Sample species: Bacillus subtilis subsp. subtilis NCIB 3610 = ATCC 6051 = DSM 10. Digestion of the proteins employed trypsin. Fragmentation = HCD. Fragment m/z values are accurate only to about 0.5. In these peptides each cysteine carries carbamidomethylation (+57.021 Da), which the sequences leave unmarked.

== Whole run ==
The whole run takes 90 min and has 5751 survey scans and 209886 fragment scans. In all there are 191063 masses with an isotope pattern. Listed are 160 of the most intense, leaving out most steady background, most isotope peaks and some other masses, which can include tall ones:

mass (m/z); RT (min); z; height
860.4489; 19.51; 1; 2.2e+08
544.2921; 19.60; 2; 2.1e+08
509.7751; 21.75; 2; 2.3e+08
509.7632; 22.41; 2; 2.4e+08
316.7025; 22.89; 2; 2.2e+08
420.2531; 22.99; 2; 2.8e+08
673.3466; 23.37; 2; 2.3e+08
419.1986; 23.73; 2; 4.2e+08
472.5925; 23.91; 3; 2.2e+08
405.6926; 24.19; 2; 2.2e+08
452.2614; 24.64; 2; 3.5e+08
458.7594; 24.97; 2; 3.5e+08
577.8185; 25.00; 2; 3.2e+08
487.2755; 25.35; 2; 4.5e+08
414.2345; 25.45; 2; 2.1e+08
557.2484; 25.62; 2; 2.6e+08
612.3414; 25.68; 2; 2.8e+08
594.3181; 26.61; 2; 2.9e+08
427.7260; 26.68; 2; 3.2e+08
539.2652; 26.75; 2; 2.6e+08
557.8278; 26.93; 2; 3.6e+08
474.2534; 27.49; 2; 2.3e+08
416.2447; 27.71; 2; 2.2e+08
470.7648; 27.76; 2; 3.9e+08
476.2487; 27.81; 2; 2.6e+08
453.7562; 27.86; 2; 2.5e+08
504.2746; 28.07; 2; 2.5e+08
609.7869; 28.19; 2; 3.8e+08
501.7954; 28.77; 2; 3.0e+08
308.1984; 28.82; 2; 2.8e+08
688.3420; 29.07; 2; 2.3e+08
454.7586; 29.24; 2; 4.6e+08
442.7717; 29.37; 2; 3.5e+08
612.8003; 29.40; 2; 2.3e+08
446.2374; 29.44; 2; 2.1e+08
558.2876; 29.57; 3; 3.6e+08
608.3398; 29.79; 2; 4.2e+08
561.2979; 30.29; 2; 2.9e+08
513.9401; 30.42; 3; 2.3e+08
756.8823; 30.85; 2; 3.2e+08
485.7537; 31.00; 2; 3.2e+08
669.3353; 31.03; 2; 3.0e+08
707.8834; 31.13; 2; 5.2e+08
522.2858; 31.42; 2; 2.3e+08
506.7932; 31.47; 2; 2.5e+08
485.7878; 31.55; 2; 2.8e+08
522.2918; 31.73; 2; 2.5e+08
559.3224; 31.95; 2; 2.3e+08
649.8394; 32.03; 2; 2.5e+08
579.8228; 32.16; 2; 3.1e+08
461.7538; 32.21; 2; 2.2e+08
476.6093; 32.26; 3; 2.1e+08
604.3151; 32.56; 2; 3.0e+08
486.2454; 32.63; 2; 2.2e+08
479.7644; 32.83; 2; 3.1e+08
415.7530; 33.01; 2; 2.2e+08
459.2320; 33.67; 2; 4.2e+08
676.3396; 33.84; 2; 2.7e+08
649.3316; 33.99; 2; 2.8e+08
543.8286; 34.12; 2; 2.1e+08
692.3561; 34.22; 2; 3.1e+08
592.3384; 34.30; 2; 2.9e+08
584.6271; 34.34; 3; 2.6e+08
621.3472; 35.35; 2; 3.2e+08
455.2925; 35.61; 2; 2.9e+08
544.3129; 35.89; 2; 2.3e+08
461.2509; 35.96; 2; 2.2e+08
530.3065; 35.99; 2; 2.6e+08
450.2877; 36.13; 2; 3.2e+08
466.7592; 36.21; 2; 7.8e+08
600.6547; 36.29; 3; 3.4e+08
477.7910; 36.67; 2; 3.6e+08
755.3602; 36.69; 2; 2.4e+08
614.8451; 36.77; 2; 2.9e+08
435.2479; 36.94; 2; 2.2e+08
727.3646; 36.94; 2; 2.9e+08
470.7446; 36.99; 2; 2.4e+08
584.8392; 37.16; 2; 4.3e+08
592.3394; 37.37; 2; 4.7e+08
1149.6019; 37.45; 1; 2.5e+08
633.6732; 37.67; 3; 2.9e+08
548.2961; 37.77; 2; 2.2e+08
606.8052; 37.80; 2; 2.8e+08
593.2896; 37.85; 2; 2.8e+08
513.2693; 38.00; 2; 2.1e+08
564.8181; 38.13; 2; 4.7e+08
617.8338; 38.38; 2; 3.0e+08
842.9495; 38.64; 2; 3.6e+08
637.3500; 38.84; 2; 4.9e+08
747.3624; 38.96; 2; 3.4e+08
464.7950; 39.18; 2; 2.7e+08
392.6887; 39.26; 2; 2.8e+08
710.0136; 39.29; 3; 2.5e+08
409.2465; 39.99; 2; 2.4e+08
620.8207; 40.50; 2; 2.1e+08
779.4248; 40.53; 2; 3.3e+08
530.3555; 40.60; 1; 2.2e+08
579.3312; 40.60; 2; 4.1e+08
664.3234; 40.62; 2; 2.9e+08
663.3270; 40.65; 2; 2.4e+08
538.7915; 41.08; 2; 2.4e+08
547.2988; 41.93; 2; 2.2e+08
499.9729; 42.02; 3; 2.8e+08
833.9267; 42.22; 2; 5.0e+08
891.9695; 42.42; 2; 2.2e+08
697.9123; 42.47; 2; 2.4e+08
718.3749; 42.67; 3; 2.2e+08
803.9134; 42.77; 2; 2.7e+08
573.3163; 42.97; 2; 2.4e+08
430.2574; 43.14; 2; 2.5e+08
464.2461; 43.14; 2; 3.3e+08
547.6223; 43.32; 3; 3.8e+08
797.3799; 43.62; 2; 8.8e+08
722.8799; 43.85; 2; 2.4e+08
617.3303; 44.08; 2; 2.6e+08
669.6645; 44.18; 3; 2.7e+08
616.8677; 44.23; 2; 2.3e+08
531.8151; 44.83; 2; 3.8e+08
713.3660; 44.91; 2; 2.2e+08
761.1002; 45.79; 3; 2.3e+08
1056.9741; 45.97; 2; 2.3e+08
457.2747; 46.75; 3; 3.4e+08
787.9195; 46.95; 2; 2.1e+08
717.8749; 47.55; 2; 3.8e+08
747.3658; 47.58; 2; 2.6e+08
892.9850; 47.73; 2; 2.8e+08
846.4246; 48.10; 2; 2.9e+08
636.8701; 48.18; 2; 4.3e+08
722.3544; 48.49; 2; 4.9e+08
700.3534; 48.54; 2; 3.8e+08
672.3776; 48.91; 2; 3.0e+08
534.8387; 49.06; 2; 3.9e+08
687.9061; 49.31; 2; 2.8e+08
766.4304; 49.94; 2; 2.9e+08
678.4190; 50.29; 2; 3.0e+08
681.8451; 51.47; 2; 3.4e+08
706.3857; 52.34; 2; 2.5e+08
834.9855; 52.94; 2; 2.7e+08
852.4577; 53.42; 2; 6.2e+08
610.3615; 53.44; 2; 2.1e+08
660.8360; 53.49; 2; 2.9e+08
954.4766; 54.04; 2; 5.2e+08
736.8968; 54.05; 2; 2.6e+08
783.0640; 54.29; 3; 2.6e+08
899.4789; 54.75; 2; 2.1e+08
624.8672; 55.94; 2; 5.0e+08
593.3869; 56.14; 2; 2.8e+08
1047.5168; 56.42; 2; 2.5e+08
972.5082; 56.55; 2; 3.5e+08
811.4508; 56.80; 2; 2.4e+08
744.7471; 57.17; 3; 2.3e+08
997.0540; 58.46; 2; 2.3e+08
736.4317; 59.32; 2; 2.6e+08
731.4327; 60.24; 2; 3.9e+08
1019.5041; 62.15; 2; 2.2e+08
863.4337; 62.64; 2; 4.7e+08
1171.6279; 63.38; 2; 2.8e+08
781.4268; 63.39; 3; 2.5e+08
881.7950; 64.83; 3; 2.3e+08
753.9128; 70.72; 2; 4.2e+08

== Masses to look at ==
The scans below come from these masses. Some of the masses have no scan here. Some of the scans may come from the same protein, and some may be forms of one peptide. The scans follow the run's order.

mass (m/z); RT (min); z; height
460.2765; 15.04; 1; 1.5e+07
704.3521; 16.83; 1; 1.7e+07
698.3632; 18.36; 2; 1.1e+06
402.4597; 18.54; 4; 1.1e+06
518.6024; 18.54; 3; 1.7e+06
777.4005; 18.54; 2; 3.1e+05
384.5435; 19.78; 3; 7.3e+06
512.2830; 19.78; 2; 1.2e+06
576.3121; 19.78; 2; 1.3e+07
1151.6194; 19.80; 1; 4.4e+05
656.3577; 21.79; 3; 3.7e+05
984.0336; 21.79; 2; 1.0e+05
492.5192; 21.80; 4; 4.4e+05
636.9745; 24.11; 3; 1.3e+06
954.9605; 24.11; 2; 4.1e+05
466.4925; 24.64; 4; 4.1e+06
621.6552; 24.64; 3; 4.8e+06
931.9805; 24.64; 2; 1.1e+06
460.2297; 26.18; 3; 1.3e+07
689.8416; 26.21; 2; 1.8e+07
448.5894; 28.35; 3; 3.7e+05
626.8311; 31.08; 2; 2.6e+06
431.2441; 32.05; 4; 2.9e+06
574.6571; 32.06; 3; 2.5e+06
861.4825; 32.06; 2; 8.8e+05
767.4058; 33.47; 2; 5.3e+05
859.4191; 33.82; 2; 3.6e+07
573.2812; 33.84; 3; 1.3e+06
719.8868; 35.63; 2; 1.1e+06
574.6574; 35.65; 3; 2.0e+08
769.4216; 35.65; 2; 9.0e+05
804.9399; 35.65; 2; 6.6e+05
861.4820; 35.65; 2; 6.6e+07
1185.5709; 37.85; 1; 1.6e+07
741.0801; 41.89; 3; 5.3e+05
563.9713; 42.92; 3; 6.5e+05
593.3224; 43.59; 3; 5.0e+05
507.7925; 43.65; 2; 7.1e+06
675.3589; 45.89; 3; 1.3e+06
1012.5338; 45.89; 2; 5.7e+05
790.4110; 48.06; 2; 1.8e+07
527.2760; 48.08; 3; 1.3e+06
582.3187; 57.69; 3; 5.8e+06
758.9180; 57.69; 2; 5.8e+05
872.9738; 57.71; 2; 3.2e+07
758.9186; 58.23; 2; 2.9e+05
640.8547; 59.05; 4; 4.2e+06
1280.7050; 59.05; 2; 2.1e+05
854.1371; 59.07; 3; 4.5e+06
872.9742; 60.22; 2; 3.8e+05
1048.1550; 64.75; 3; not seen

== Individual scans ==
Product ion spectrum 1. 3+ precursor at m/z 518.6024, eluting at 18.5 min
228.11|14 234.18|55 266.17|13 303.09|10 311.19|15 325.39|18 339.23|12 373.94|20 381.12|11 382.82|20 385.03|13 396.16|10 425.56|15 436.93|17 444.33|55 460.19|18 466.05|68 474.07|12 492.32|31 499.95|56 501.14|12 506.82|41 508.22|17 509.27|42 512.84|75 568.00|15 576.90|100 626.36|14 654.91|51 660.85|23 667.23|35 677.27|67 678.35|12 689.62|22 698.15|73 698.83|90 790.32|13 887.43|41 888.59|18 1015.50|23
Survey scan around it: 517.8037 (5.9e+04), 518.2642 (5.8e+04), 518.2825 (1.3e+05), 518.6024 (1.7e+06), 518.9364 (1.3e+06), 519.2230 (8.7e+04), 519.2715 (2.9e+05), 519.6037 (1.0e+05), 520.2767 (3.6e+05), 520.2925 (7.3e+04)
Peptide: GTSGVHGAPLGKEESK (confidence 99%)
Peak assignments: 228.11 is b(3)-18 | 234.18 is y(2) | 303.09 is b(4) | 325.39 is b(8)-18^2 | 339.23 is y(6)^2 or y(10)^3 | 382.82 is b(9)^2 | 385.03 is y(11)^3 | 436.93 is y(13)^3 | 444.33 is y(8)^2 | 466.05 is y(14)^3 | 492.32 is y(4) | 508.22 is y(10)^2 | 512.84 is p-18^3 | 568.00 is y(11)-18^2 | 576.90 is y(11)^2 | 626.36 is y(12)^2 | 654.91 is y(13)^2 | 660.85 is b(14)^2 | 667.23 is b(8) | 677.27 is y(6) | 678.35 is y(6)+i | 698.83 is y(14)^2 | 790.32 is y(7) | 887.43 is y(8) | 888.59 is y(8)+i | 1015.50 is y(10)

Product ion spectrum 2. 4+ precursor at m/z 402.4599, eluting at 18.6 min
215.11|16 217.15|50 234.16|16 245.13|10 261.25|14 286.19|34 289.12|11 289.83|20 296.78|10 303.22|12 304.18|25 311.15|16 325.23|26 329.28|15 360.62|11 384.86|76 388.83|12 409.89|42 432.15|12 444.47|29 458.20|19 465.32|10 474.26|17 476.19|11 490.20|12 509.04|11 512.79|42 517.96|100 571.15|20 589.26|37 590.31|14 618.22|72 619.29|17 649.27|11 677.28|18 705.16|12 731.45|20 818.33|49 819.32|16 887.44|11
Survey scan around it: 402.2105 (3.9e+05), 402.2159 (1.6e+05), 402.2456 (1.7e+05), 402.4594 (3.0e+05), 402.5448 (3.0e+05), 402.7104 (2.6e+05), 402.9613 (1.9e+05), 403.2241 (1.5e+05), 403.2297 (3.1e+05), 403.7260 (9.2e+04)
Compared with scan 1, the neutral mass is about 53.03 Da heavier. The peaks in common include that scan's y(2), y(6), y(8), y(8)^2 and y(11)^3.
Peptide: AGT[Dehydrated]SGVHGAPLGKEESK (confidence 50%); alternatively AGTS[Dehydrated]GVHGAPLGKEESK (confidence 35%)
Peak assignments, assuming the first: 234.16 is y(2) | 296.78 is b(7)^2 or y(8)^3 | 325.23 is b(8)^2 | 360.62 is b(9)^2 | 384.86 is y(11)^3 | 444.47 is y(8)^2 | 474.26 is y(4)-18 | 512.79 is y(16)^3 | 649.27 is b(8) | 677.28 is y(6) | 887.44 is y(8)

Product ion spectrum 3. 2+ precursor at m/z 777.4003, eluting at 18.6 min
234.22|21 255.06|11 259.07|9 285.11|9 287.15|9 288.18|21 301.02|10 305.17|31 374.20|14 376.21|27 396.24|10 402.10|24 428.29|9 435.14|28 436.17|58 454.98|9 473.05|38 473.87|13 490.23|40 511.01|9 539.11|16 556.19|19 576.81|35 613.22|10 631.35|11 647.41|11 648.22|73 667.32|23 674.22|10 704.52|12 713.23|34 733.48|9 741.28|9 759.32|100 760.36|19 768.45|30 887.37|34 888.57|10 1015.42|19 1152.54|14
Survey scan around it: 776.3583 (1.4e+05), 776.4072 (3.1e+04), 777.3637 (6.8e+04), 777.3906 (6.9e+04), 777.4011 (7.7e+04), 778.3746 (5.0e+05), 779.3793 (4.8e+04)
Same neutral mass as scan 1, in a different charge state and at about the same time. Recurring here: that scan's b(8), y(8), y(10) and y(11)^2.
Peptide: GTSGVHGAPLGKEESK (confidence 80%)
Peak assignments: 285.11 is b(4)-18 | 374.20 is a(5) | 402.10 is b(5) | 539.11 is b(6) | 576.81 is y(11)^2 | 667.32 is b(8) | 768.45 is p-18^2 | 887.37 is y(8) | 1015.42 is y(10) | 1152.54 is y(11)

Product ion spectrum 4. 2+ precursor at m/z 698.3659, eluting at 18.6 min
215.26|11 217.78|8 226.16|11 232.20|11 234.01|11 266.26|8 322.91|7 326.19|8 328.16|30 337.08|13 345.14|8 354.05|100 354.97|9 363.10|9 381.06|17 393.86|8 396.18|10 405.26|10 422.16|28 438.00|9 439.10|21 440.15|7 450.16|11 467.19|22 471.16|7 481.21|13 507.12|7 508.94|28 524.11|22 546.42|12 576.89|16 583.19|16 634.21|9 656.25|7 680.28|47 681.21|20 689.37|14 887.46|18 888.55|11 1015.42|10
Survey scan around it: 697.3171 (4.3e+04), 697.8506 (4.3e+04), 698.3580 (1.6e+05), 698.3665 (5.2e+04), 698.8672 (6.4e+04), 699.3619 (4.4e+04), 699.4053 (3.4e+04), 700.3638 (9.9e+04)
Compared with scan 1, the neutral mass is about 158.07 Da lighter. Recurring here: scan 1's y(2), y(8), y(10) and y(11)^2.
Peptide: SGVHGAPLGKEESK (confidence 99%)
Peak assignments: 226.16 is b(3)-18 | 234.01 is y(2) | 345.14 is y(3)-18 | 363.10 is y(3) or b(4)-18 | 381.06 is b(4) | 438.00 is b(5) | 481.21 is a(6) | 576.89 is y(11)^2 | 689.37 is p-18^2 | 887.46 is y(8) | 888.55 is y(8)+i | 1015.42 is y(10)

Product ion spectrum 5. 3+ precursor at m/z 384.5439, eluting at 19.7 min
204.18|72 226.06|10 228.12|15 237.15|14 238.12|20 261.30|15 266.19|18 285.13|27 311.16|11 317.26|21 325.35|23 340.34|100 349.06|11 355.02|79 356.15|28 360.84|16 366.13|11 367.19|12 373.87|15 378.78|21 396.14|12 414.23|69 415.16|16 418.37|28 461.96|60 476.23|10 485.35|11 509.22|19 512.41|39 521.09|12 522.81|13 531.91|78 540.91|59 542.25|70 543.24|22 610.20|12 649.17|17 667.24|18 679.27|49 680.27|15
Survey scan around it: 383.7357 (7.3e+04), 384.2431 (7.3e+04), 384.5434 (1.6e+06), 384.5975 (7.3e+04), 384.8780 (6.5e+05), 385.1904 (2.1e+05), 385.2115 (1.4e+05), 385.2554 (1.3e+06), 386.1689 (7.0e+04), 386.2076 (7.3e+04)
Peptide: AGTSGVHGAPLGK (confidence 99%)
Peak assignments: 204.18 is y(2) | 237.15 is b(6)^2 | 317.26 is y(3) | 340.34 is y(7)^2 | 360.84 is b(9)-18^2 or y(12)^3 | 378.78 is p-18^3 | 414.23 is y(4) | 415.16 is y(4)+i | 418.37 is y(9)^2 or b(10)^2 | 461.96 is y(10)^2 | 485.35 is y(5) | 512.41 is y(11)^2 | 540.91 is y(12)^2 | 542.25 is y(6) | 543.24 is y(6)+i | 610.20 is b(7) | 667.24 is b(8) | 679.27 is y(7) | 680.27 is y(7)+i

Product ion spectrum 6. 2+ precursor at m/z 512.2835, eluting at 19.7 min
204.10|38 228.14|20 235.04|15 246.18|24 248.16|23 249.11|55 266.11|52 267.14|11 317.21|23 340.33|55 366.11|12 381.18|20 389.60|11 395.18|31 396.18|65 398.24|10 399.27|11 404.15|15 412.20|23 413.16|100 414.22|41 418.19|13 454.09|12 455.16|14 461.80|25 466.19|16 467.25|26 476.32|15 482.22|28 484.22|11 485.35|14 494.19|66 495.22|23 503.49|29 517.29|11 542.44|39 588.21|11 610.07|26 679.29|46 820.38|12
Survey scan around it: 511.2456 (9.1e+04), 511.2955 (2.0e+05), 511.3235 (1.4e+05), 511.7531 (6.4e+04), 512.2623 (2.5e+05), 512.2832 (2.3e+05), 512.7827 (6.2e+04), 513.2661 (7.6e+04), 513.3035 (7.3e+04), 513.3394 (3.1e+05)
Compared with scan 5, this peptide measures about 128.06 Da lighter. The two peak together, so the shorter may have broken off the longer in the ion source. Recurring here: that scan's y(2), y(3), y(5), y(6), y(7), y(7)^2 and y(10)^2. Shifted by that mass: scan 5's b(7) to 482.22 (b(5) here).
Peptide: TSGVHGAPLGK (confidence 99%)
Peak assignments: 204.10 is y(2) | 228.14 is b(3)-18 | 246.18 is b(3) | 317.21 is y(3) | 340.33 is y(7)^2 | 396.18 is y(4)-18 | 418.19 is y(9)^2 | 461.80 is y(10)^2 | 482.22 is b(5) | 485.35 is y(5) | 503.49 is p-18^2 | 542.44 is y(6) | 610.07 is b(7) | 679.29 is y(7) | 820.38 is b(9)

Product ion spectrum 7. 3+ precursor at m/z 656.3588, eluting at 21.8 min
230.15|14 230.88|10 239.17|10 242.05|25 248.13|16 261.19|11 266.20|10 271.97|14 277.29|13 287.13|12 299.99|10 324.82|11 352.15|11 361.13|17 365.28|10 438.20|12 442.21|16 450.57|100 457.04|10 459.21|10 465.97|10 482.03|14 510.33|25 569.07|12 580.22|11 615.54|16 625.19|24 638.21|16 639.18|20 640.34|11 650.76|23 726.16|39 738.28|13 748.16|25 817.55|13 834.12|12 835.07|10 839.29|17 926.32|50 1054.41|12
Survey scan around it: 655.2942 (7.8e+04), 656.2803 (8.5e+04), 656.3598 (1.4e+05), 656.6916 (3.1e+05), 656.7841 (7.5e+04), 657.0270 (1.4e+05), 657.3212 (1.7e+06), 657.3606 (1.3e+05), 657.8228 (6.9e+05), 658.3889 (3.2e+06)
Peptide: AGTSGVHGAPLGKEESKLTK (confidence 99%)
Peak assignments: 230.15 is b(3) or y(2)-18 | 248.13 is y(2) | 361.13 is y(3) | 465.97 is b(11)-18^2 | 482.03 is y(8)^2 | 510.33 is y(9)^2 | 580.22 is y(17)^3 | 615.54 is y(11)^2 | 738.28 is b(9) | 748.16 is y(14)^2

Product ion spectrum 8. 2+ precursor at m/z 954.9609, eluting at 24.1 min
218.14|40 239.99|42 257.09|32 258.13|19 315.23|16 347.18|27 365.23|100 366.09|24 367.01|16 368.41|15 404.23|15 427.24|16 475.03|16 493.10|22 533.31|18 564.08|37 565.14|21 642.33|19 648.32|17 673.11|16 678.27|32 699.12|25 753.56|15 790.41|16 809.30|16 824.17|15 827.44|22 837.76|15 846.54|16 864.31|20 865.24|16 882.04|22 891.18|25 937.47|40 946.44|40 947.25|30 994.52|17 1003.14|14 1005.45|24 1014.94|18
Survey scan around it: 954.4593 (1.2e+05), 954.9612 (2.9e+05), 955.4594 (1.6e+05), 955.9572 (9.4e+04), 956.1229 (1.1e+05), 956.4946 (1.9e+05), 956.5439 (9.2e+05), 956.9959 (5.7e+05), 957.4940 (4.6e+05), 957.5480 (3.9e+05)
Peptide: ESGEKKEQEWNAQFAK (confidence 99%)
Peak assignments: 218.14 is y(2) | 347.18 is y(3)-18 | 365.23 is y(3) | 366.09 is y(3)+i | 475.03 is y(4)-18 | 493.10 is y(4) | 564.08 is y(5) | 642.33 is b(6)-17 | 678.27 is y(6) | 864.31 is y(7)

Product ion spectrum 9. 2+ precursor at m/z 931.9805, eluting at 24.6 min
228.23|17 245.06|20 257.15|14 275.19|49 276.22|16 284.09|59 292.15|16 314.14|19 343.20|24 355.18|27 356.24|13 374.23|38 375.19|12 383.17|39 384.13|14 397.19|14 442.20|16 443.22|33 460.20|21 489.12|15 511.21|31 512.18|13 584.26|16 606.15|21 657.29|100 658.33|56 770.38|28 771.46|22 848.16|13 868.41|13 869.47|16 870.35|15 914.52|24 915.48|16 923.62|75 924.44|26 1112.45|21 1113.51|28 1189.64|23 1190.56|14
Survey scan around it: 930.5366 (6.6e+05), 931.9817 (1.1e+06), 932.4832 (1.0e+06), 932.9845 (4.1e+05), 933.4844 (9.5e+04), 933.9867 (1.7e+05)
Peptide: QSDEYKNEVLPADVKK (confidence 99%)
Peak assignments: 257.15 is y(2)-18 | 275.19 is y(2) | 314.14 is b(3)-17 | 374.23 is y(3) | 375.19 is y(3)+i | 442.20 is b(4)-18 | 460.20 is b(4) | 606.15 is b(5)-17 | 657.29 is y(6) | 658.33 is y(6)+i | 770.38 is y(7) | 848.16 is b(7)-17 | 868.41 is y(15)^2 | 869.47 is y(8) | 1112.45 is y(10)

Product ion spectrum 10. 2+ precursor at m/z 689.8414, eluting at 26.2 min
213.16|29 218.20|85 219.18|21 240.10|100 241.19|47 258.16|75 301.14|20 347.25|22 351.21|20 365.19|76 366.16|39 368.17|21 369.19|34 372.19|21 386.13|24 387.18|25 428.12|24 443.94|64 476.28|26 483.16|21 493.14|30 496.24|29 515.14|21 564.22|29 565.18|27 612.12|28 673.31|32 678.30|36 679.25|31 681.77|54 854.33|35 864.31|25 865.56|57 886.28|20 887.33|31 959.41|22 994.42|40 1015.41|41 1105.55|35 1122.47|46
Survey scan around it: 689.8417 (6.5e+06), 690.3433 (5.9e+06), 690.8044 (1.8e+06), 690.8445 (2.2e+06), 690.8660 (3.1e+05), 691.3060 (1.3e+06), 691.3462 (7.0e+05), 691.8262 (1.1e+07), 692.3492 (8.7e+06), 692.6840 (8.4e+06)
Relative to scan 8, the neutral mass is about 530.24 Da lighter. Shared peaks include that scan's y(2), y(3), y(4), y(5), y(6) and y(7).
Peptide: KEQEWNAQFAK (confidence 99%)
Peak assignments: 218.20 is y(2) | 240.10 is b(2)-18 | 258.16 is b(2) | 347.25 is y(3)-18 | 351.21 is b(5)^2 | 365.19 is y(3) | 368.17 is b(3)-18 | 369.19 is b(3)-17 | 386.13 is b(3) | 443.94 is b(7)^2 | 476.28 is y(4)-17 | 493.14 is y(4) | 515.14 is b(4) | 564.22 is y(5) | 678.30 is y(6) | 681.77 is p-17^2 | 864.31 is y(7) | 886.28 is b(7)

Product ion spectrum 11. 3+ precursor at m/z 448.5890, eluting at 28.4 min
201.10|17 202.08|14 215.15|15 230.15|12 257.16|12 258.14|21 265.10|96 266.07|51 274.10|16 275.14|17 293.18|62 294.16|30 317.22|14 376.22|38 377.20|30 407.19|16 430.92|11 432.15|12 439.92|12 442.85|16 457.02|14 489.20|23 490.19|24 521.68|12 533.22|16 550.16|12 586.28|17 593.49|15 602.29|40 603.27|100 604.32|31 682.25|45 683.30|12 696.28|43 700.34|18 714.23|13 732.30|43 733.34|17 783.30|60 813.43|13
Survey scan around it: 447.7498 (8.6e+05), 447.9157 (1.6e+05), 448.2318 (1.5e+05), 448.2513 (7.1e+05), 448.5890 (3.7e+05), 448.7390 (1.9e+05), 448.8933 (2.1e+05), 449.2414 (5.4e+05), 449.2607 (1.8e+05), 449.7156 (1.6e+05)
Peptide: unidentified

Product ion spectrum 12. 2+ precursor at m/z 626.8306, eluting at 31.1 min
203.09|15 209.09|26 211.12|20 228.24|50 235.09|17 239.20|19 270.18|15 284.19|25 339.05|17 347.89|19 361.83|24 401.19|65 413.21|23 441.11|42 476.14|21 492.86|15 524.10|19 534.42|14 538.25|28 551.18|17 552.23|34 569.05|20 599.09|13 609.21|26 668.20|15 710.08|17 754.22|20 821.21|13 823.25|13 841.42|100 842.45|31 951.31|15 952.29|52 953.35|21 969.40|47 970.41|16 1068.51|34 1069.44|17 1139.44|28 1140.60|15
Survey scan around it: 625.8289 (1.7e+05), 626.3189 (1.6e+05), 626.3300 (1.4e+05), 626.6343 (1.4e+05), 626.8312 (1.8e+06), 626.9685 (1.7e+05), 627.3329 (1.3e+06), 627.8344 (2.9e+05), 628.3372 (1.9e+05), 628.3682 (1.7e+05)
Peptide: LAVQSTDHPTAL (confidence 99%)
Peak assignments: 203.09 is y(2) | 284.19 is b(3) | 401.19 is y(4) | 476.14 is y(9)-18^2 | 538.25 is y(5) | 754.22 is y(7) | 841.42 is y(8) | 842.45 is y(8)+i | 969.40 is y(9) | 970.41 is y(9)+i | 1068.51 is y(10) | 1069.44 is y(10)+i | 1139.44 is y(11) | 1140.60 is y(11)+i

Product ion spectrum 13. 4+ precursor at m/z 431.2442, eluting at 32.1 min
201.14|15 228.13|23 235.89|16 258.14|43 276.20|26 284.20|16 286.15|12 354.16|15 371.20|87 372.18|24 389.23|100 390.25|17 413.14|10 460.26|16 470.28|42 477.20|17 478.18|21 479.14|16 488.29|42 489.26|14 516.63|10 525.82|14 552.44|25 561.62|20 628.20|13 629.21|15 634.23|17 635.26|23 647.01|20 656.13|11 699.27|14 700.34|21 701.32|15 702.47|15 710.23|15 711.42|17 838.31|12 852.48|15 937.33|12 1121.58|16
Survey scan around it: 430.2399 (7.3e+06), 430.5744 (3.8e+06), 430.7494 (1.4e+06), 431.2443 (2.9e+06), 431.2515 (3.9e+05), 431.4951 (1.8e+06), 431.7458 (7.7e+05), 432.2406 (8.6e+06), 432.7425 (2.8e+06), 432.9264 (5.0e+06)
Peptide: LAVQSTDHPTALVLTR (confidence 99%)
Peak assignments: 258.14 is y(2)-18 | 276.20 is y(2) | 284.20 is b(3) | 371.20 is y(3)-18 | 389.23 is y(3) | 390.25 is y(3)+i | 470.28 is y(4)-18 | 488.29 is y(4) | 489.26 is y(4)+i | 525.82 is b(10)^2 | 552.44 is b(11)-18^2 | 561.62 is b(11)^2 or y(10)^2 | 647.01 is y(12)-18^2 | 656.13 is y(12)^2 | 852.48 is b(8) | 1121.58 is b(11)

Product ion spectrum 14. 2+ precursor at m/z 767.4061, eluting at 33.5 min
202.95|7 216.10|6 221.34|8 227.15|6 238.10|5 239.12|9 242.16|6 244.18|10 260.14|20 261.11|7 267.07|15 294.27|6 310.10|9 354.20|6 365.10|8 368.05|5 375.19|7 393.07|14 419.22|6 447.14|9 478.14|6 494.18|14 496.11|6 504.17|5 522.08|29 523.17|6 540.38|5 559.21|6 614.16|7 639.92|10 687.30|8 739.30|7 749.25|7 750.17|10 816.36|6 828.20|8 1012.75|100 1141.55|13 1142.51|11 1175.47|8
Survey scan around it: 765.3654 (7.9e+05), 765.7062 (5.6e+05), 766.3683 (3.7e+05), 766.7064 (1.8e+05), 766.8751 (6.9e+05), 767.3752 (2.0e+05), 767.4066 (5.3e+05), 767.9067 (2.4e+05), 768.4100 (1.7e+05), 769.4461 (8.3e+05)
Peptide: GPTHEPVEQLASLR (confidence 99%)
Peak assignments: 238.10 is b(3)-18 | 365.10 is a(4) | 393.07 is b(4) | 494.18 is a(5) | 504.17 is b(5)-18 | 522.08 is b(5) | 523.17 is b(5)+i | 559.21 is y(5) | 639.92 is y(11)^2 | 687.30 is y(6) | 816.36 is y(7) | 1012.75 is y(9) | 1141.55 is y(10)

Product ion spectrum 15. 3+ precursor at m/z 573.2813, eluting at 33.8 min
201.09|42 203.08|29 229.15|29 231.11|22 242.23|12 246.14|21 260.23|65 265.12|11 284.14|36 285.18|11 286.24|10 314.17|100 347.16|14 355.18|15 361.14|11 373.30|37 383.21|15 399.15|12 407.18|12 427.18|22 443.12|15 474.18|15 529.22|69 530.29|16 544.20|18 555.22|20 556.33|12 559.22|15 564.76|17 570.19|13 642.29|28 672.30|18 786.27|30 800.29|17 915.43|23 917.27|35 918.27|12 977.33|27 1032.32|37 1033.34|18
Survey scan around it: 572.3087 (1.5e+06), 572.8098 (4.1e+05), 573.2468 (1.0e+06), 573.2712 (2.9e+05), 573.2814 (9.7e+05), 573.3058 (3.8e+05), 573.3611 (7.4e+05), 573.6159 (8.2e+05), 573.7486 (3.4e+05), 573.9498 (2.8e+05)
Peptide: [Gln->pyro-Glu]-QSDEYKNEVLPADVK (confidence 99%)
Peak assignments: 229.15 is y(2)-17 | 246.14 is y(2) | 265.12 is y(5)^2 | 314.17 is b(3) | 361.14 is y(3) | 443.12 is b(4) | 529.22 is y(5) | 530.29 is y(5)+i | 642.29 is y(6) | 786.27 is b(14)^2 | 977.33 is b(8)

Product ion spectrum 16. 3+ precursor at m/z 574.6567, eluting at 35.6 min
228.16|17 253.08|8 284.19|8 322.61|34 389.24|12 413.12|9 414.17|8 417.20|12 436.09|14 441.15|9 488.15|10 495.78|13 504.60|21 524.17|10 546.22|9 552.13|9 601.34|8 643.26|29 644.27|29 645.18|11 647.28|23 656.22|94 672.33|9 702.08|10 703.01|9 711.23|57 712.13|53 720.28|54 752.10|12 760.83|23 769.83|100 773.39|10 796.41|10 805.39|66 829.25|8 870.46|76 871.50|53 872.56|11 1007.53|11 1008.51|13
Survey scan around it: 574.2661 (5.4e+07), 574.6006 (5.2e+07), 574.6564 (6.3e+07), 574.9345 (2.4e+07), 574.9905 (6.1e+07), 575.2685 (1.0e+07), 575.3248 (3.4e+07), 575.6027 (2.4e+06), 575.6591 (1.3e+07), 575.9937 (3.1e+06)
Same neutral mass as scan 13, at another charge, but 4 min later. Recurring here: scan 13's b(3), y(3), y(4) and y(12)^2.
Peptide: LAVQSTDHPTALVLTR (confidence 99%)
Peak assignments: 284.19 is b(3) | 389.24 is y(3) | 436.09 is y(8)^2 | 488.15 is y(4) | 504.60 is y(9)^2 | 601.34 is y(5) | 656.22 is y(12)^2 | 672.33 is y(6) | 720.28 is y(13)^2 | 769.83 is y(14)^2 | 773.39 is y(7) | 805.39 is y(15)^2 | 870.46 is y(8) | 871.50 is y(8)+i | 1007.53 is y(9)

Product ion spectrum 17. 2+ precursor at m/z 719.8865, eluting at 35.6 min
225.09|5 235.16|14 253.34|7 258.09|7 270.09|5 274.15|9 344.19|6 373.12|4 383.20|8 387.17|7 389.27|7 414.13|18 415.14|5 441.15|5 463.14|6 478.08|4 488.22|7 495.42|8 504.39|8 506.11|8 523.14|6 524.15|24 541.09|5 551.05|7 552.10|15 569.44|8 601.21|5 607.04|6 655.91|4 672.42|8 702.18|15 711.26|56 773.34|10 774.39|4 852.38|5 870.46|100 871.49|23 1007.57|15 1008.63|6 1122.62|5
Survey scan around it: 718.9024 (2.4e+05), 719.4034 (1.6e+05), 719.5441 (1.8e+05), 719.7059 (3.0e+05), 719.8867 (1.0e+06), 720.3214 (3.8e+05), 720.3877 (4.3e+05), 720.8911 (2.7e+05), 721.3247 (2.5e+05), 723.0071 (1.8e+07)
Compared with scan 13, this peptide measures about 283.19 Da lighter. The peaks in common include scan 13's y(3), y(4) and y(12)^2.
Peptide: QSTDHPTALVLTR (confidence 99%)
Peak assignments: 258.09 is y(2)-18 | 387.17 is y(7)^2 | 389.27 is y(3) | 414.13 is b(4)-18 | 488.22 is y(4) | 504.39 is y(9)^2 | 541.09 is a(5) | 551.05 is b(5)-18 | 552.10 is b(5)-17 | 601.21 is y(5) | 655.91 is y(12)^2 | 672.42 is y(6) | 711.26 is p-18^2 | 773.34 is y(7) | 774.39 is y(7)+i | 852.38 is y(8)-18 | 870.46 is y(8) | 871.49 is y(8)+i | 1007.57 is y(9) | 1008.63 is y(9)+i | 1122.62 is y(10)

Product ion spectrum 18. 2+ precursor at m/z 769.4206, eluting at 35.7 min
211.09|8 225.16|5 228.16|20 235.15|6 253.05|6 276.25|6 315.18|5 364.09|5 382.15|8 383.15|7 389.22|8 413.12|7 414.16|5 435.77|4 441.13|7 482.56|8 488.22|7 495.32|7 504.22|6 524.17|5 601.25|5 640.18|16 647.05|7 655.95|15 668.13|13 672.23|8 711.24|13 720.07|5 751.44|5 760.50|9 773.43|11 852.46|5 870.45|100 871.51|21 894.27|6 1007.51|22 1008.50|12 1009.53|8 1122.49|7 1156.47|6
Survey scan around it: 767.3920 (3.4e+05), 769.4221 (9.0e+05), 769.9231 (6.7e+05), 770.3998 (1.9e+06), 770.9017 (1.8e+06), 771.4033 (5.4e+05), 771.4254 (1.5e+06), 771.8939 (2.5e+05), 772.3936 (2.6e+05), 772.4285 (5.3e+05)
Against scan 17, this peptide measures about 99.07 Da heavier. The two peak together, so the shorter may have broken off the longer in the ion source. The peaks in common include that scan's y(5), y(6), y(7), y(8), y(9), y(9)^2, y(10) and y(12)^2.
Peptide: VQSTDHPTALVLTR (confidence 99%)
Peak assignments: 211.09 is b(2)-17 | 228.16 is b(2) | 276.25 is y(2) | 315.18 is b(3) | 389.22 is y(3) | 435.77 is y(8)^2 | 488.22 is y(4) | 504.22 is y(9)^2 | 601.25 is y(5) | 640.18 is a(6) | 655.95 is y(12)^2 | 668.13 is b(6) | 672.23 is y(6) | 720.07 is y(13)^2 | 760.50 is p-18^2 | 773.43 is y(7) | 852.46 is y(8)-18 | 870.45 is y(8) | 871.51 is y(8)+i | 1007.51 is y(9) | 1008.50 is y(9)+i | 1122.49 is y(10)

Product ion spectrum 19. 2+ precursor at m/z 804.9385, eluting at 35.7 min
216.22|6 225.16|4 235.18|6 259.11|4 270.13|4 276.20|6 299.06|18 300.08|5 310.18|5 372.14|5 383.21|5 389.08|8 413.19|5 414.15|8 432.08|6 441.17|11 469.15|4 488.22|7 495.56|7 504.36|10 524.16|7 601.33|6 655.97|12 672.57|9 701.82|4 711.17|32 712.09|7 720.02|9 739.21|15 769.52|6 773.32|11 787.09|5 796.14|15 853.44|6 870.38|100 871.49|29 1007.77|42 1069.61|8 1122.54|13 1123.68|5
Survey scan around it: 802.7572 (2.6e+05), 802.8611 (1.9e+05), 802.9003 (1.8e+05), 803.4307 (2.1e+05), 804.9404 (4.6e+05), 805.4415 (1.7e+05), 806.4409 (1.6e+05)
Against scan 18, this peptide measures about 71.04 Da heavier. The two peak together, so the shorter may have broken off the longer in the ion source. Shared peaks include that scan's y(4), y(5), y(7), y(8), y(9)^2, y(10), y(12)^2 and y(13)^2. Shifted by that mass: scan 18's b(2) to 299.06 (b(3) here), b(6) to 739.21 (b(7) here).
Peptide: AVQSTDHPTALVLTR (confidence 99%)
Peak assignments: 259.11 is y(2)-17 | 276.20 is y(2) | 299.06 is b(3) | 372.14 is y(3)-17 | 389.08 is y(3) | 469.15 is b(5)-18 | 488.22 is y(4) | 504.36 is y(9)^2 | 601.33 is y(5) | 655.97 is y(12)^2 | 711.17 is y(13)-18^2 or a(7) | 720.02 is y(13)^2 | 739.21 is b(7) | 769.52 is y(14)^2 | 773.32 is y(7) | 796.14 is p-18^2 | 853.44 is y(8)-17 | 870.38 is y(8) | 871.49 is y(8)+i | 1122.54 is y(10) | 1123.68 is y(10)+i

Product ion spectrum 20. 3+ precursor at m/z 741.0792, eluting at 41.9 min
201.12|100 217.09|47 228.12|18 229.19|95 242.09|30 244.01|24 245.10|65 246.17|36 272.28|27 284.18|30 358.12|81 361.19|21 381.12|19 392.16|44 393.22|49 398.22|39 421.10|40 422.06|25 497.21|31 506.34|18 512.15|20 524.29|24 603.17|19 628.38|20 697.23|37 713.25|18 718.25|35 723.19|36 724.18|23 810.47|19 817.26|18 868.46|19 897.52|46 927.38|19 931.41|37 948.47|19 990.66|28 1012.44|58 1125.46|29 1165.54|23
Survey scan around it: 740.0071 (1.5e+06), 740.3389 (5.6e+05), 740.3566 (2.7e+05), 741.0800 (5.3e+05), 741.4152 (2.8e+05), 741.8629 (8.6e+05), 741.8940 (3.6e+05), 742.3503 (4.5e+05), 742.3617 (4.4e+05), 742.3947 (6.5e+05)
Peptide: unassigned

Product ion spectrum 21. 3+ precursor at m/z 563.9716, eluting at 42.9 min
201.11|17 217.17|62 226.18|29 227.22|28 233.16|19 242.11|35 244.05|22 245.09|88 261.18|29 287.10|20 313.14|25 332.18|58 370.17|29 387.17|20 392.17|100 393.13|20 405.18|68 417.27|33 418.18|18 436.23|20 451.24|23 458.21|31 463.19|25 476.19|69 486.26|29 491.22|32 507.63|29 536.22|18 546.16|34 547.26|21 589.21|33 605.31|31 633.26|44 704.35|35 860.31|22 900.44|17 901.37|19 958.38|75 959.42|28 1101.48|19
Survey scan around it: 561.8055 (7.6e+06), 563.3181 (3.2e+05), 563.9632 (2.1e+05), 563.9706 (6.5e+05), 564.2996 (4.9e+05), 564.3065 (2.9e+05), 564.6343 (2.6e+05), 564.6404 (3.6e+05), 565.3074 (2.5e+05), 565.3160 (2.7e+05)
Peptide: KIPFFVGGS[Dehydrated]ADLAGSNK (confidence 85%)
Peak assignments: 242.11 is b(2) | 244.05 is y(2)-17 | 261.18 is y(2) | 387.17 is y(4)-18 | 405.18 is y(4) | 451.24 is y(10)^2 | 458.21 is b(9)^2 | 476.19 is y(5) | 486.26 is b(4) | 589.21 is y(6) | 605.31 is a(5) | 633.26 is b(5) | 704.35 is y(7) | 901.37 is y(10) | 958.38 is y(11) | 959.42 is y(11)+i | 1101.48 is b(11)

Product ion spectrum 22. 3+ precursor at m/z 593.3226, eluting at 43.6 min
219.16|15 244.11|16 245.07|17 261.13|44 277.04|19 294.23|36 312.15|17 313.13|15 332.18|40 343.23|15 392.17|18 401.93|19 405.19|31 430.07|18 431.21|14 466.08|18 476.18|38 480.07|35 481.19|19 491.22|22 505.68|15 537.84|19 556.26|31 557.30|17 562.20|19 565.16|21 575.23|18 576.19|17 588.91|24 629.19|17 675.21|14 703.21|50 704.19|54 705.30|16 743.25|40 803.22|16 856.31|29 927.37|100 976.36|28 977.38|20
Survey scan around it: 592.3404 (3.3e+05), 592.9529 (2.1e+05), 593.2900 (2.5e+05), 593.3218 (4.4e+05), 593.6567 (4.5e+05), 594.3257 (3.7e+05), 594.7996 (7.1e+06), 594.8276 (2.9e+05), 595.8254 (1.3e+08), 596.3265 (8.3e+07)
Against scan 21, this peptide measures about 88.05 Da heavier. Recurring here: scan 21's y(2), y(4), y(5) and y(7).
Peptide: K[Butyryl]IPFFVGGSADLAGSNK (confidence 85%)
Peak assignments: 244.11 is y(2)-17 | 261.13 is y(2) | 312.15 is b(2) | 392.17 is b(3)-17 | 401.93 is b(6)^2 | 405.19 is y(4) | 430.07 is b(7)^2 | 476.18 is y(5) | 537.84 is b(10)^2 | 556.26 is b(4) | 703.21 is b(5) | 704.19 is y(7) | 705.30 is y(7)+i | 976.36 is y(11) | 977.38 is y(11)+i

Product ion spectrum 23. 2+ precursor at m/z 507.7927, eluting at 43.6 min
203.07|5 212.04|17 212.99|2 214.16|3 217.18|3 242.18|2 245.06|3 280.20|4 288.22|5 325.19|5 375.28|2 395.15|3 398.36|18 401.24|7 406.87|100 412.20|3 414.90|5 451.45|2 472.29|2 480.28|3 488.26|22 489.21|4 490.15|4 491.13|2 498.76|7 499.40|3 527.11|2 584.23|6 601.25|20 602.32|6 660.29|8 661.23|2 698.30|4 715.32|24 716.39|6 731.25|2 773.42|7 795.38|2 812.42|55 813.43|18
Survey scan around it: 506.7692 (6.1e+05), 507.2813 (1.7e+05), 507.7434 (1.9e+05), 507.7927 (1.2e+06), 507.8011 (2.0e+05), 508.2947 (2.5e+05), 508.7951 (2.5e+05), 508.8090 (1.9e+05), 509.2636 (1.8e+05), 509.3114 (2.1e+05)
Peptide: AMPNLSLIR (confidence 99%)
Peak assignments: 203.07 is b(2) | 288.22 is y(2) | 401.24 is y(3) | 406.87 is y(7)^2 | 472.29 is y(8)^2 | 488.26 is y(4) | 489.21 is y(4)+i | 498.76 is p-18^2 | 584.23 is y(5)-17 | 601.25 is y(5) | 602.32 is y(5)+i | 698.30 is y(6)-17 | 715.32 is y(6) | 716.39 is y(6)+i | 795.38 is y(7)-17 | 812.42 is y(7) | 813.43 is y(7)+i

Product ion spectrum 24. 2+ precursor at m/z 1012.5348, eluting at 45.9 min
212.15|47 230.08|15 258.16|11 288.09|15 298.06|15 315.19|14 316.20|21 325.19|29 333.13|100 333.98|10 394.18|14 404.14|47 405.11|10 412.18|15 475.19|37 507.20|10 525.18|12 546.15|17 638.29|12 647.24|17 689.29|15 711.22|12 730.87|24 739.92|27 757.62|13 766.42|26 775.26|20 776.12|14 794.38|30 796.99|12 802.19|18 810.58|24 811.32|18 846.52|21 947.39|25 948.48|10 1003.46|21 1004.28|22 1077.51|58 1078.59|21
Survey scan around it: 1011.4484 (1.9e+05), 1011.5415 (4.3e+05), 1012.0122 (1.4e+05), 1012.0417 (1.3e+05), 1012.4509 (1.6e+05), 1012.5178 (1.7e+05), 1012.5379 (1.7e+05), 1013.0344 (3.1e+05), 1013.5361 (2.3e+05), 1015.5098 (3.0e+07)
Peptide: PNLSLIRPADGNETAAAWK (confidence 99%)
Peak assignments: 212.15 is b(2) | 315.19 is y(2)-18 | 325.19 is b(3) | 333.13 is y(2) | 394.18 is b(4)-18 | 404.14 is y(3) | 405.11 is y(3)+i | 412.18 is b(4) | 475.19 is y(4) | 507.20 is b(5)-18 | 525.18 is b(5) | 546.15 is y(5) | 638.29 is b(6) | 647.24 is y(6) | 689.29 is b(13)^2 | 739.92 is b(14)^2 | 766.42 is a(7) | 794.38 is b(7) | 846.52 is b(17)^2 | 947.39 is y(9) | 948.48 is y(9)+i | 1003.46 is p-18^2 | 1077.51 is b(10) | 1078.59 is b(10)+i

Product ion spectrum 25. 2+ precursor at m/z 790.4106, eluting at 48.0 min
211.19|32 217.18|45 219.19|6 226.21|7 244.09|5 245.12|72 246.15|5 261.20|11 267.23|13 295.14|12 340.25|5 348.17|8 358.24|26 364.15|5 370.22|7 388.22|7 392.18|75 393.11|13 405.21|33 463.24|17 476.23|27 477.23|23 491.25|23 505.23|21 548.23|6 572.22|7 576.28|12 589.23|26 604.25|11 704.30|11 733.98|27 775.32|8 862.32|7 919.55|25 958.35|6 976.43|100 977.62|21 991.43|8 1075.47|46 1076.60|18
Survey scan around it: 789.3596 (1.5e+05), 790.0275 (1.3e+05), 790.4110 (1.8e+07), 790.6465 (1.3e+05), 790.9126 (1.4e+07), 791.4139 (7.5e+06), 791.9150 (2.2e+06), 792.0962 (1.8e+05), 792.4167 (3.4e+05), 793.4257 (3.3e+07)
Compared with scan 21, this peptide measures about 110.09 Da lighter. Shared peaks include that scan's y(2), y(4), y(5), y(6) and y(7). Shifted by that mass: scan 21's b(11) to 991.43 (b(10) here).
Peptide: IPFFVGGSADLAGSNK (confidence 99%)
Peak assignments: 211.19 is b(2) | 244.09 is y(2)-17 | 261.20 is y(2) | 340.25 is b(3)-18 | 348.17 is y(3) | 358.24 is b(3) | 405.21 is y(4) | 476.23 is y(5) | 505.23 is b(4) | 572.22 is y(6)-17 | 576.28 is a(5) | 589.23 is y(6) | 604.25 is b(5) | 704.30 is y(7) | 733.98 is y(15)^2 | 775.32 is y(8) | 862.32 is y(9) | 919.55 is y(10) | 958.35 is y(11)-18 | 976.43 is y(11) | 977.62 is y(11)+i | 991.43 is b(10) | 1075.47 is y(12) | 1076.60 is y(12)+i

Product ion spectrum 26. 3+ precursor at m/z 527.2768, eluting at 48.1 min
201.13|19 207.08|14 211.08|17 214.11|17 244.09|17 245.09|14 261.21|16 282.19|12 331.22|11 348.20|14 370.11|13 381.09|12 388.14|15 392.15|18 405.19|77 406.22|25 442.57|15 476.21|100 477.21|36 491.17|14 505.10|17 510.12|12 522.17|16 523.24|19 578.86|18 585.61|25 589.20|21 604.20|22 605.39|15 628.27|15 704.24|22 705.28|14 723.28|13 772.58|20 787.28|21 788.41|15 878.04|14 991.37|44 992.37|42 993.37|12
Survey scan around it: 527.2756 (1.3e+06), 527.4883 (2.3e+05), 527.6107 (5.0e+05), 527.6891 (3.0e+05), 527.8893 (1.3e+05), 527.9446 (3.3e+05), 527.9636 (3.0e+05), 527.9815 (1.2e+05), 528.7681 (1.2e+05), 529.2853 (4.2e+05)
Same neutral mass as scan 25, in a different charge state and at about the same time. Recurring here: scan 25's b(4), b(5), b(10), y(3), y(4), y(5), y(6) and y(7).
Peptide: IPFFVGGSADLAGSNK (confidence 99%)
Peak assignments: 211.08 is b(2) | 348.20 is y(3) | 388.14 is y(8)^2 | 405.19 is y(4) | 406.22 is y(4)+i | 476.21 is y(5) | 477.21 is y(5)+i | 505.10 is b(4) | 589.20 is y(6) | 604.20 is b(5) | 704.24 is y(7) | 787.28 is b(8)-18 | 991.37 is b(10)

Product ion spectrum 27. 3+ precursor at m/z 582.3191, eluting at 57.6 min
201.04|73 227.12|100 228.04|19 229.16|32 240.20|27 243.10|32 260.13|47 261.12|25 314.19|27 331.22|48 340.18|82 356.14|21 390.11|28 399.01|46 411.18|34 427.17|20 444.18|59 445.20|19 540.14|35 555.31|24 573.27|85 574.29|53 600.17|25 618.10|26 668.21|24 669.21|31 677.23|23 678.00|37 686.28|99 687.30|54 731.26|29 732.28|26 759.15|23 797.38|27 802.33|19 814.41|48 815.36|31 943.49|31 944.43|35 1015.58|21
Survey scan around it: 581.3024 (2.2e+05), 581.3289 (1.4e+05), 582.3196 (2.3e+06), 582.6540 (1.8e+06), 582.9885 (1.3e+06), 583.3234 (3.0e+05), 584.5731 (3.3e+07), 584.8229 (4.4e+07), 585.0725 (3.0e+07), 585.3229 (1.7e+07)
Peptide: EVYPELAEQLELAIK (confidence 99%)
Peak assignments: 201.04 is a(2) | 229.16 is b(2) | 260.13 is y(2) | 314.19 is y(3)-17 | 331.22 is y(3) | 427.17 is y(4)-17 | 444.18 is y(4) | 445.20 is y(4)+i | 555.31 is y(5)-18 or y(10)-18^2 | 573.27 is y(5) | 600.17 is b(5)-18 | 618.10 is b(5) | 677.23 is y(12)^2 | 686.28 is y(6) | 687.30 is y(6)+i | 731.26 is b(6) | 759.15 is y(13)^2 | 797.38 is y(7)-17 | 802.33 is b(7) | 814.41 is y(7) | 815.36 is y(7)+i | 943.49 is y(8)

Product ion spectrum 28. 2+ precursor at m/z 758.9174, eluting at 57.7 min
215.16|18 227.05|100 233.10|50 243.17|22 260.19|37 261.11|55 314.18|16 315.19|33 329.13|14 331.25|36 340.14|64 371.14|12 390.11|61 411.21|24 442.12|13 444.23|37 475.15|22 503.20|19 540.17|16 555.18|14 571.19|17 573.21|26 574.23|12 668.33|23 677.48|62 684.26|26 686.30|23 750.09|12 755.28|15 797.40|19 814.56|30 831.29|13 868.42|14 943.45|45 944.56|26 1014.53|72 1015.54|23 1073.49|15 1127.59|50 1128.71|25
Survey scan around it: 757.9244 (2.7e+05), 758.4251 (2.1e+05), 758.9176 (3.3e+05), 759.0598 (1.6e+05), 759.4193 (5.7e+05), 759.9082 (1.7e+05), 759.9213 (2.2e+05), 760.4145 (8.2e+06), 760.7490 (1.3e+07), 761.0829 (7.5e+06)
Against scan 27, this peptide measures about 228.12 Da lighter. The two peak together, so the shorter may have broken off the longer in the ion source. Shared peaks include that scan's y(2), y(3), y(4), y(5), y(6), y(7), y(8) and y(12)^2. Shifted by that mass: scan 27's b(5) to 390.11 (b(3) here), b(6) to 503.20 (b(4) here), b(7) to 574.23 (b(5) here).
Peptide: YPELAEQLELAIK (confidence 99%)
Peak assignments: 233.10 is a(2) | 243.17 is y(2)-17 or b(2)-18 | 260.19 is y(2) | 261.11 is b(2) | 314.18 is y(3)-17 | 331.25 is y(3) | 390.11 is b(3) | 444.23 is y(4) | 475.15 is a(4) | 503.20 is b(4) | 573.21 is y(5) | 574.23 is b(5) | 668.33 is y(12)-18^2 or y(6)-18 | 677.48 is y(12)^2 | 686.30 is y(6) | 750.09 is p-18^2 | 797.40 is y(7)-17 | 814.56 is y(7) | 831.29 is b(7) | 943.45 is y(8) | 944.56 is y(8)+i | 1014.53 is y(9) | 1015.54 is y(9)+i | 1073.49 is b(9) | 1127.59 is y(10) | 1128.71 is y(10)+i

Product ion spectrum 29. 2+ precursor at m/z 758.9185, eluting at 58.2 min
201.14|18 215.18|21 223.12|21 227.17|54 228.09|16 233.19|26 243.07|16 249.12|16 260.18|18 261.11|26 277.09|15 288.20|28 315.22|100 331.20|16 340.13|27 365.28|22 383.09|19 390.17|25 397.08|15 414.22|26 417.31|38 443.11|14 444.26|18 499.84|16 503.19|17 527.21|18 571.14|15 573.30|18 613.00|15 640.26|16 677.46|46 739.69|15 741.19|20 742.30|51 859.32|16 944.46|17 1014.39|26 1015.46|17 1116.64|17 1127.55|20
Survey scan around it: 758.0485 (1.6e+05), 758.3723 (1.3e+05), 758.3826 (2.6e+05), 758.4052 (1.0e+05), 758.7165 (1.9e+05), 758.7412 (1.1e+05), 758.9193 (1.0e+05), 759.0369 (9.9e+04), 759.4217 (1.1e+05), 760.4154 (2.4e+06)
The same precursor as scan 28 and at about the same time. The peaks in common include scan 28's b(4), y(2), y(3), y(4), y(5), y(9), y(10) and y(12)^2.
Peptide: YPELAEQLELAIK (confidence 99%)
Peak assignments: 233.19 is a(2) | 243.07 is b(2)-18 | 260.18 is y(2) | 261.11 is b(2) | 331.20 is y(3) | 390.17 is b(3) | 444.26 is y(4) | 503.19 is b(4) | 573.30 is y(5) | 677.46 is y(12)^2 | 944.46 is b(8) | 1014.39 is y(9) | 1015.46 is y(9)+i | 1127.55 is y(10)

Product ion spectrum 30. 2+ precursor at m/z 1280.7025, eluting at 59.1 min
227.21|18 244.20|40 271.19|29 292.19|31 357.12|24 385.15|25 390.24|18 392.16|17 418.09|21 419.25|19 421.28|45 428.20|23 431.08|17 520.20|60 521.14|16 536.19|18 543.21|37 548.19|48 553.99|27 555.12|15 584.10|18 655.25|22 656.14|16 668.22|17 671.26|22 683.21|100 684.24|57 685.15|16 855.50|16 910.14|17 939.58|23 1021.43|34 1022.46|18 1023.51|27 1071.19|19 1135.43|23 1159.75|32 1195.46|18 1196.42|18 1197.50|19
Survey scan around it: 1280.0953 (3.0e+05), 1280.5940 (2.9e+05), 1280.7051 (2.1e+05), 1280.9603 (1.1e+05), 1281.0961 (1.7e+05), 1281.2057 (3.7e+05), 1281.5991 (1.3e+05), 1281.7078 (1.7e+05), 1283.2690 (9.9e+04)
Peptide: YKEVYPELAEQLELAIKGELPK (confidence 90%)
Peak assignments: 244.20 is y(2) | 292.19 is b(2) | 357.12 is y(3) | 421.28 is b(3) | 520.20 is b(4) | 521.14 is b(4)+i | 543.21 is y(5) | 655.25 is a(5) | 671.26 is y(6) | 683.21 is b(5) | 684.24 is b(5)+i | 855.50 is y(8) | 939.58 is y(17)^2 | 1021.43 is y(18)^2 | 1135.43 is y(20)^2

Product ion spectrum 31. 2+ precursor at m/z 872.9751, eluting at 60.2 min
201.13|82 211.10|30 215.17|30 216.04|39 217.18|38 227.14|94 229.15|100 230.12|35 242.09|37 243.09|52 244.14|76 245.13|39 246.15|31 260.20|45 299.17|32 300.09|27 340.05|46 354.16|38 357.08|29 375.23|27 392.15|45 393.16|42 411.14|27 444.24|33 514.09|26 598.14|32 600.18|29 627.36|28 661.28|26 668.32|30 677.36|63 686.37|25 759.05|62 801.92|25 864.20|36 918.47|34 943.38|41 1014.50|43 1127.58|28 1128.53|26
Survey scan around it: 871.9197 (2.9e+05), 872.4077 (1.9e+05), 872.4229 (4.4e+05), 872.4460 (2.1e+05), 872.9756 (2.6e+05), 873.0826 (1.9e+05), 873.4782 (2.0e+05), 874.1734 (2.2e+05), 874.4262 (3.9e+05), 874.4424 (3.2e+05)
The same neutral mass as scan 27, at another charge, but 3 min later. The peaks in common include that scan's b(2), y(2), y(4), y(6), y(8), y(12)^2 and y(13)^2.
Peptide: EVYPELAEQLELAIK (confidence 99%)
Peak assignments: 201.13 is a(2) | 211.10 is b(2)-18 | 229.15 is b(2) | 242.09 is y(2)-18 | 260.20 is y(2) | 392.15 is b(3) | 444.24 is y(4) | 600.18 is b(5)-18 | 668.32 is y(6)-18 or y(12)-18^2 | 677.36 is y(12)^2 | 686.37 is y(6) | 759.05 is y(13)^2 | 864.20 is p-18^2 | 943.38 is y(8) | 1014.50 is y(9) | 1127.58 is y(10)

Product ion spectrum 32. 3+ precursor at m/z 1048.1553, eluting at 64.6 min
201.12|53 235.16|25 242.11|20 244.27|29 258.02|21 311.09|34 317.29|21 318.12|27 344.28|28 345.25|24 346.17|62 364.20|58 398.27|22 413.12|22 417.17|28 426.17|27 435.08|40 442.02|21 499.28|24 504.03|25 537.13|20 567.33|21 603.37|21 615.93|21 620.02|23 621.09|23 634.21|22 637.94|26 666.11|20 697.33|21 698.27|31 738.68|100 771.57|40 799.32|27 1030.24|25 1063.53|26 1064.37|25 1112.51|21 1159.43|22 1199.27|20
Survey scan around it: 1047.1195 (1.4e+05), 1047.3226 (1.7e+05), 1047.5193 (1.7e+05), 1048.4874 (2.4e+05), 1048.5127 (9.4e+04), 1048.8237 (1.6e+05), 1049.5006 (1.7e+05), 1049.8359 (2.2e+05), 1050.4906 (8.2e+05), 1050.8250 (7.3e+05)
Peptide: EAYAWTYEEDFYVPSEVYEHFAVAVK (confidence 90%)
Peak assignments: 201.12 is b(2) | 244.27 is y(5)^2 | 311.09 is b(5)^2 | 317.29 is y(3) | 346.17 is b(3)-18 | 364.20 is b(3) | 398.27 is y(4)-18 | 417.17 is b(4)-18 | 435.08 is b(4) | 603.37 is b(5)-18 | 634.21 is y(6) | 738.68 is y(13)^2 | 771.57 is y(7) | 1063.53 is y(9)

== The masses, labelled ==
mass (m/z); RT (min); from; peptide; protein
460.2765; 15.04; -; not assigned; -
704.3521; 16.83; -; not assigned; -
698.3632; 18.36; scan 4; SGVHGAPLGKEESK; tkt
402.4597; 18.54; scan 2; AGT[Dehydrated]SGVHGAPLGKEESK (site uncertain); tkt
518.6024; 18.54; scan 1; GTSGVHGAPLGKEESK; tkt
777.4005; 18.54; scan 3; GTSGVHGAPLGKEESK (uncertain); tkt, if the peptide is right
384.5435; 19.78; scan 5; AGTSGVHGAPLGK; tkt
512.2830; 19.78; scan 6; TSGVHGAPLGK; tkt
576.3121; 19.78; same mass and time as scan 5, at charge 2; AGTSGVHGAPLGK; tkt
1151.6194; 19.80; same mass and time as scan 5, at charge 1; AGTSGVHGAPLGK; tkt
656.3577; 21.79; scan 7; AGTSGVHGAPLGKEESKLTK; tkt
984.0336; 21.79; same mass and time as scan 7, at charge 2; AGTSGVHGAPLGKEESKLTK; tkt
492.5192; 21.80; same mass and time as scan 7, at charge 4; AGTSGVHGAPLGKEESKLTK; tkt
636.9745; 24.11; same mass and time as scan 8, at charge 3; ESGEKKEQEWNAQFAK; tkt
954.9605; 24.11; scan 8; ESGEKKEQEWNAQFAK; tkt
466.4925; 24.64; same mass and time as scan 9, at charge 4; QSDEYKNEVLPADVKK; tkt
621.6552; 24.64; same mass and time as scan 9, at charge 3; QSDEYKNEVLPADVKK; tkt
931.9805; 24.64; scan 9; QSDEYKNEVLPADVKK; tkt
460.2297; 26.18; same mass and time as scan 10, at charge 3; KEQEWNAQFAK; tkt
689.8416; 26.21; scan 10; KEQEWNAQFAK; tkt
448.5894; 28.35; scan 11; not assigned; -
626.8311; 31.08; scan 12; LAVQSTDHPTAL; tkt
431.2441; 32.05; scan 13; LAVQSTDHPTALVLTR; tkt
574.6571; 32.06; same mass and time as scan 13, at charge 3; LAVQSTDHPTALVLTR; tkt
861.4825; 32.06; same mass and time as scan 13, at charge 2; LAVQSTDHPTALVLTR; tkt
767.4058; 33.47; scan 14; GPTHEPVEQLASLR; tkt
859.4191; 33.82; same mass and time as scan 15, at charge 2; [Gln->pyro-Glu]-QSDEYKNEVLPADVK; tkt
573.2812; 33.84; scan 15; [Gln->pyro-Glu]-QSDEYKNEVLPADVK; tkt
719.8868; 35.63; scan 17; QSTDHPTALVLTR; tkt
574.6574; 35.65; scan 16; LAVQSTDHPTALVLTR; tkt
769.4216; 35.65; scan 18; VQSTDHPTALVLTR; tkt
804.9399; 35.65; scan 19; AVQSTDHPTALVLTR; tkt
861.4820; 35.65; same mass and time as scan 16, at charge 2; LAVQSTDHPTALVLTR; tkt
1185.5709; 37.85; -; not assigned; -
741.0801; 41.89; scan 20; not assigned; -
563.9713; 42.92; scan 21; KIPFFVGGS[Dehydrated]ADLAGSNK; tkt
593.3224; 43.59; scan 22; K[Butyryl]IPFFVGGSADLAGSNK; tkt
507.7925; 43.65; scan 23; AMPNLSLIR; tkt
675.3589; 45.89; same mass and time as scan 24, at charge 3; PNLSLIRPADGNETAAAWK; tkt
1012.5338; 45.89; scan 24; PNLSLIRPADGNETAAAWK; tkt
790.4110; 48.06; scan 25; IPFFVGGSADLAGSNK; tkt
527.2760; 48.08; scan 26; IPFFVGGSADLAGSNK; tkt
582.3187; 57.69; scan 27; EVYPELAEQLELAIK; tkt
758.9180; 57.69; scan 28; YPELAEQLELAIK; tkt
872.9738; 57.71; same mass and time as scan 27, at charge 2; EVYPELAEQLELAIK; tkt
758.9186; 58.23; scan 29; YPELAEQLELAIK; tkt
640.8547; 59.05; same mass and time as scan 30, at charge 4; YKEVYPELAEQLELAIKGELPK; tkt
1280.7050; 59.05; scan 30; YKEVYPELAEQLELAIKGELPK; tkt
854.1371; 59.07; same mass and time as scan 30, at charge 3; YKEVYPELAEQLELAIKGELPK; tkt
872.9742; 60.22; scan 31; EVYPELAEQLELAIK; tkt
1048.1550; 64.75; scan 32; EAYAWTYEEDFYVPSEVYEHFAVAVK; tkt

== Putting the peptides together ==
- Scans 1, 2, 4, 5, 6, 7, 8, 9, 10, 12, 13, 14, 15, 16, 17, 18, 19, 21, 22, 23, 24, 25, 26, 27, 28, 29, 30, 31 and 32: 24 peptides of Transketolase (tkt, P45694). These scans cover residues 256-339, 370-386, 470-520 and 594-609 of its 667 residues. Scan 3 may belong here too.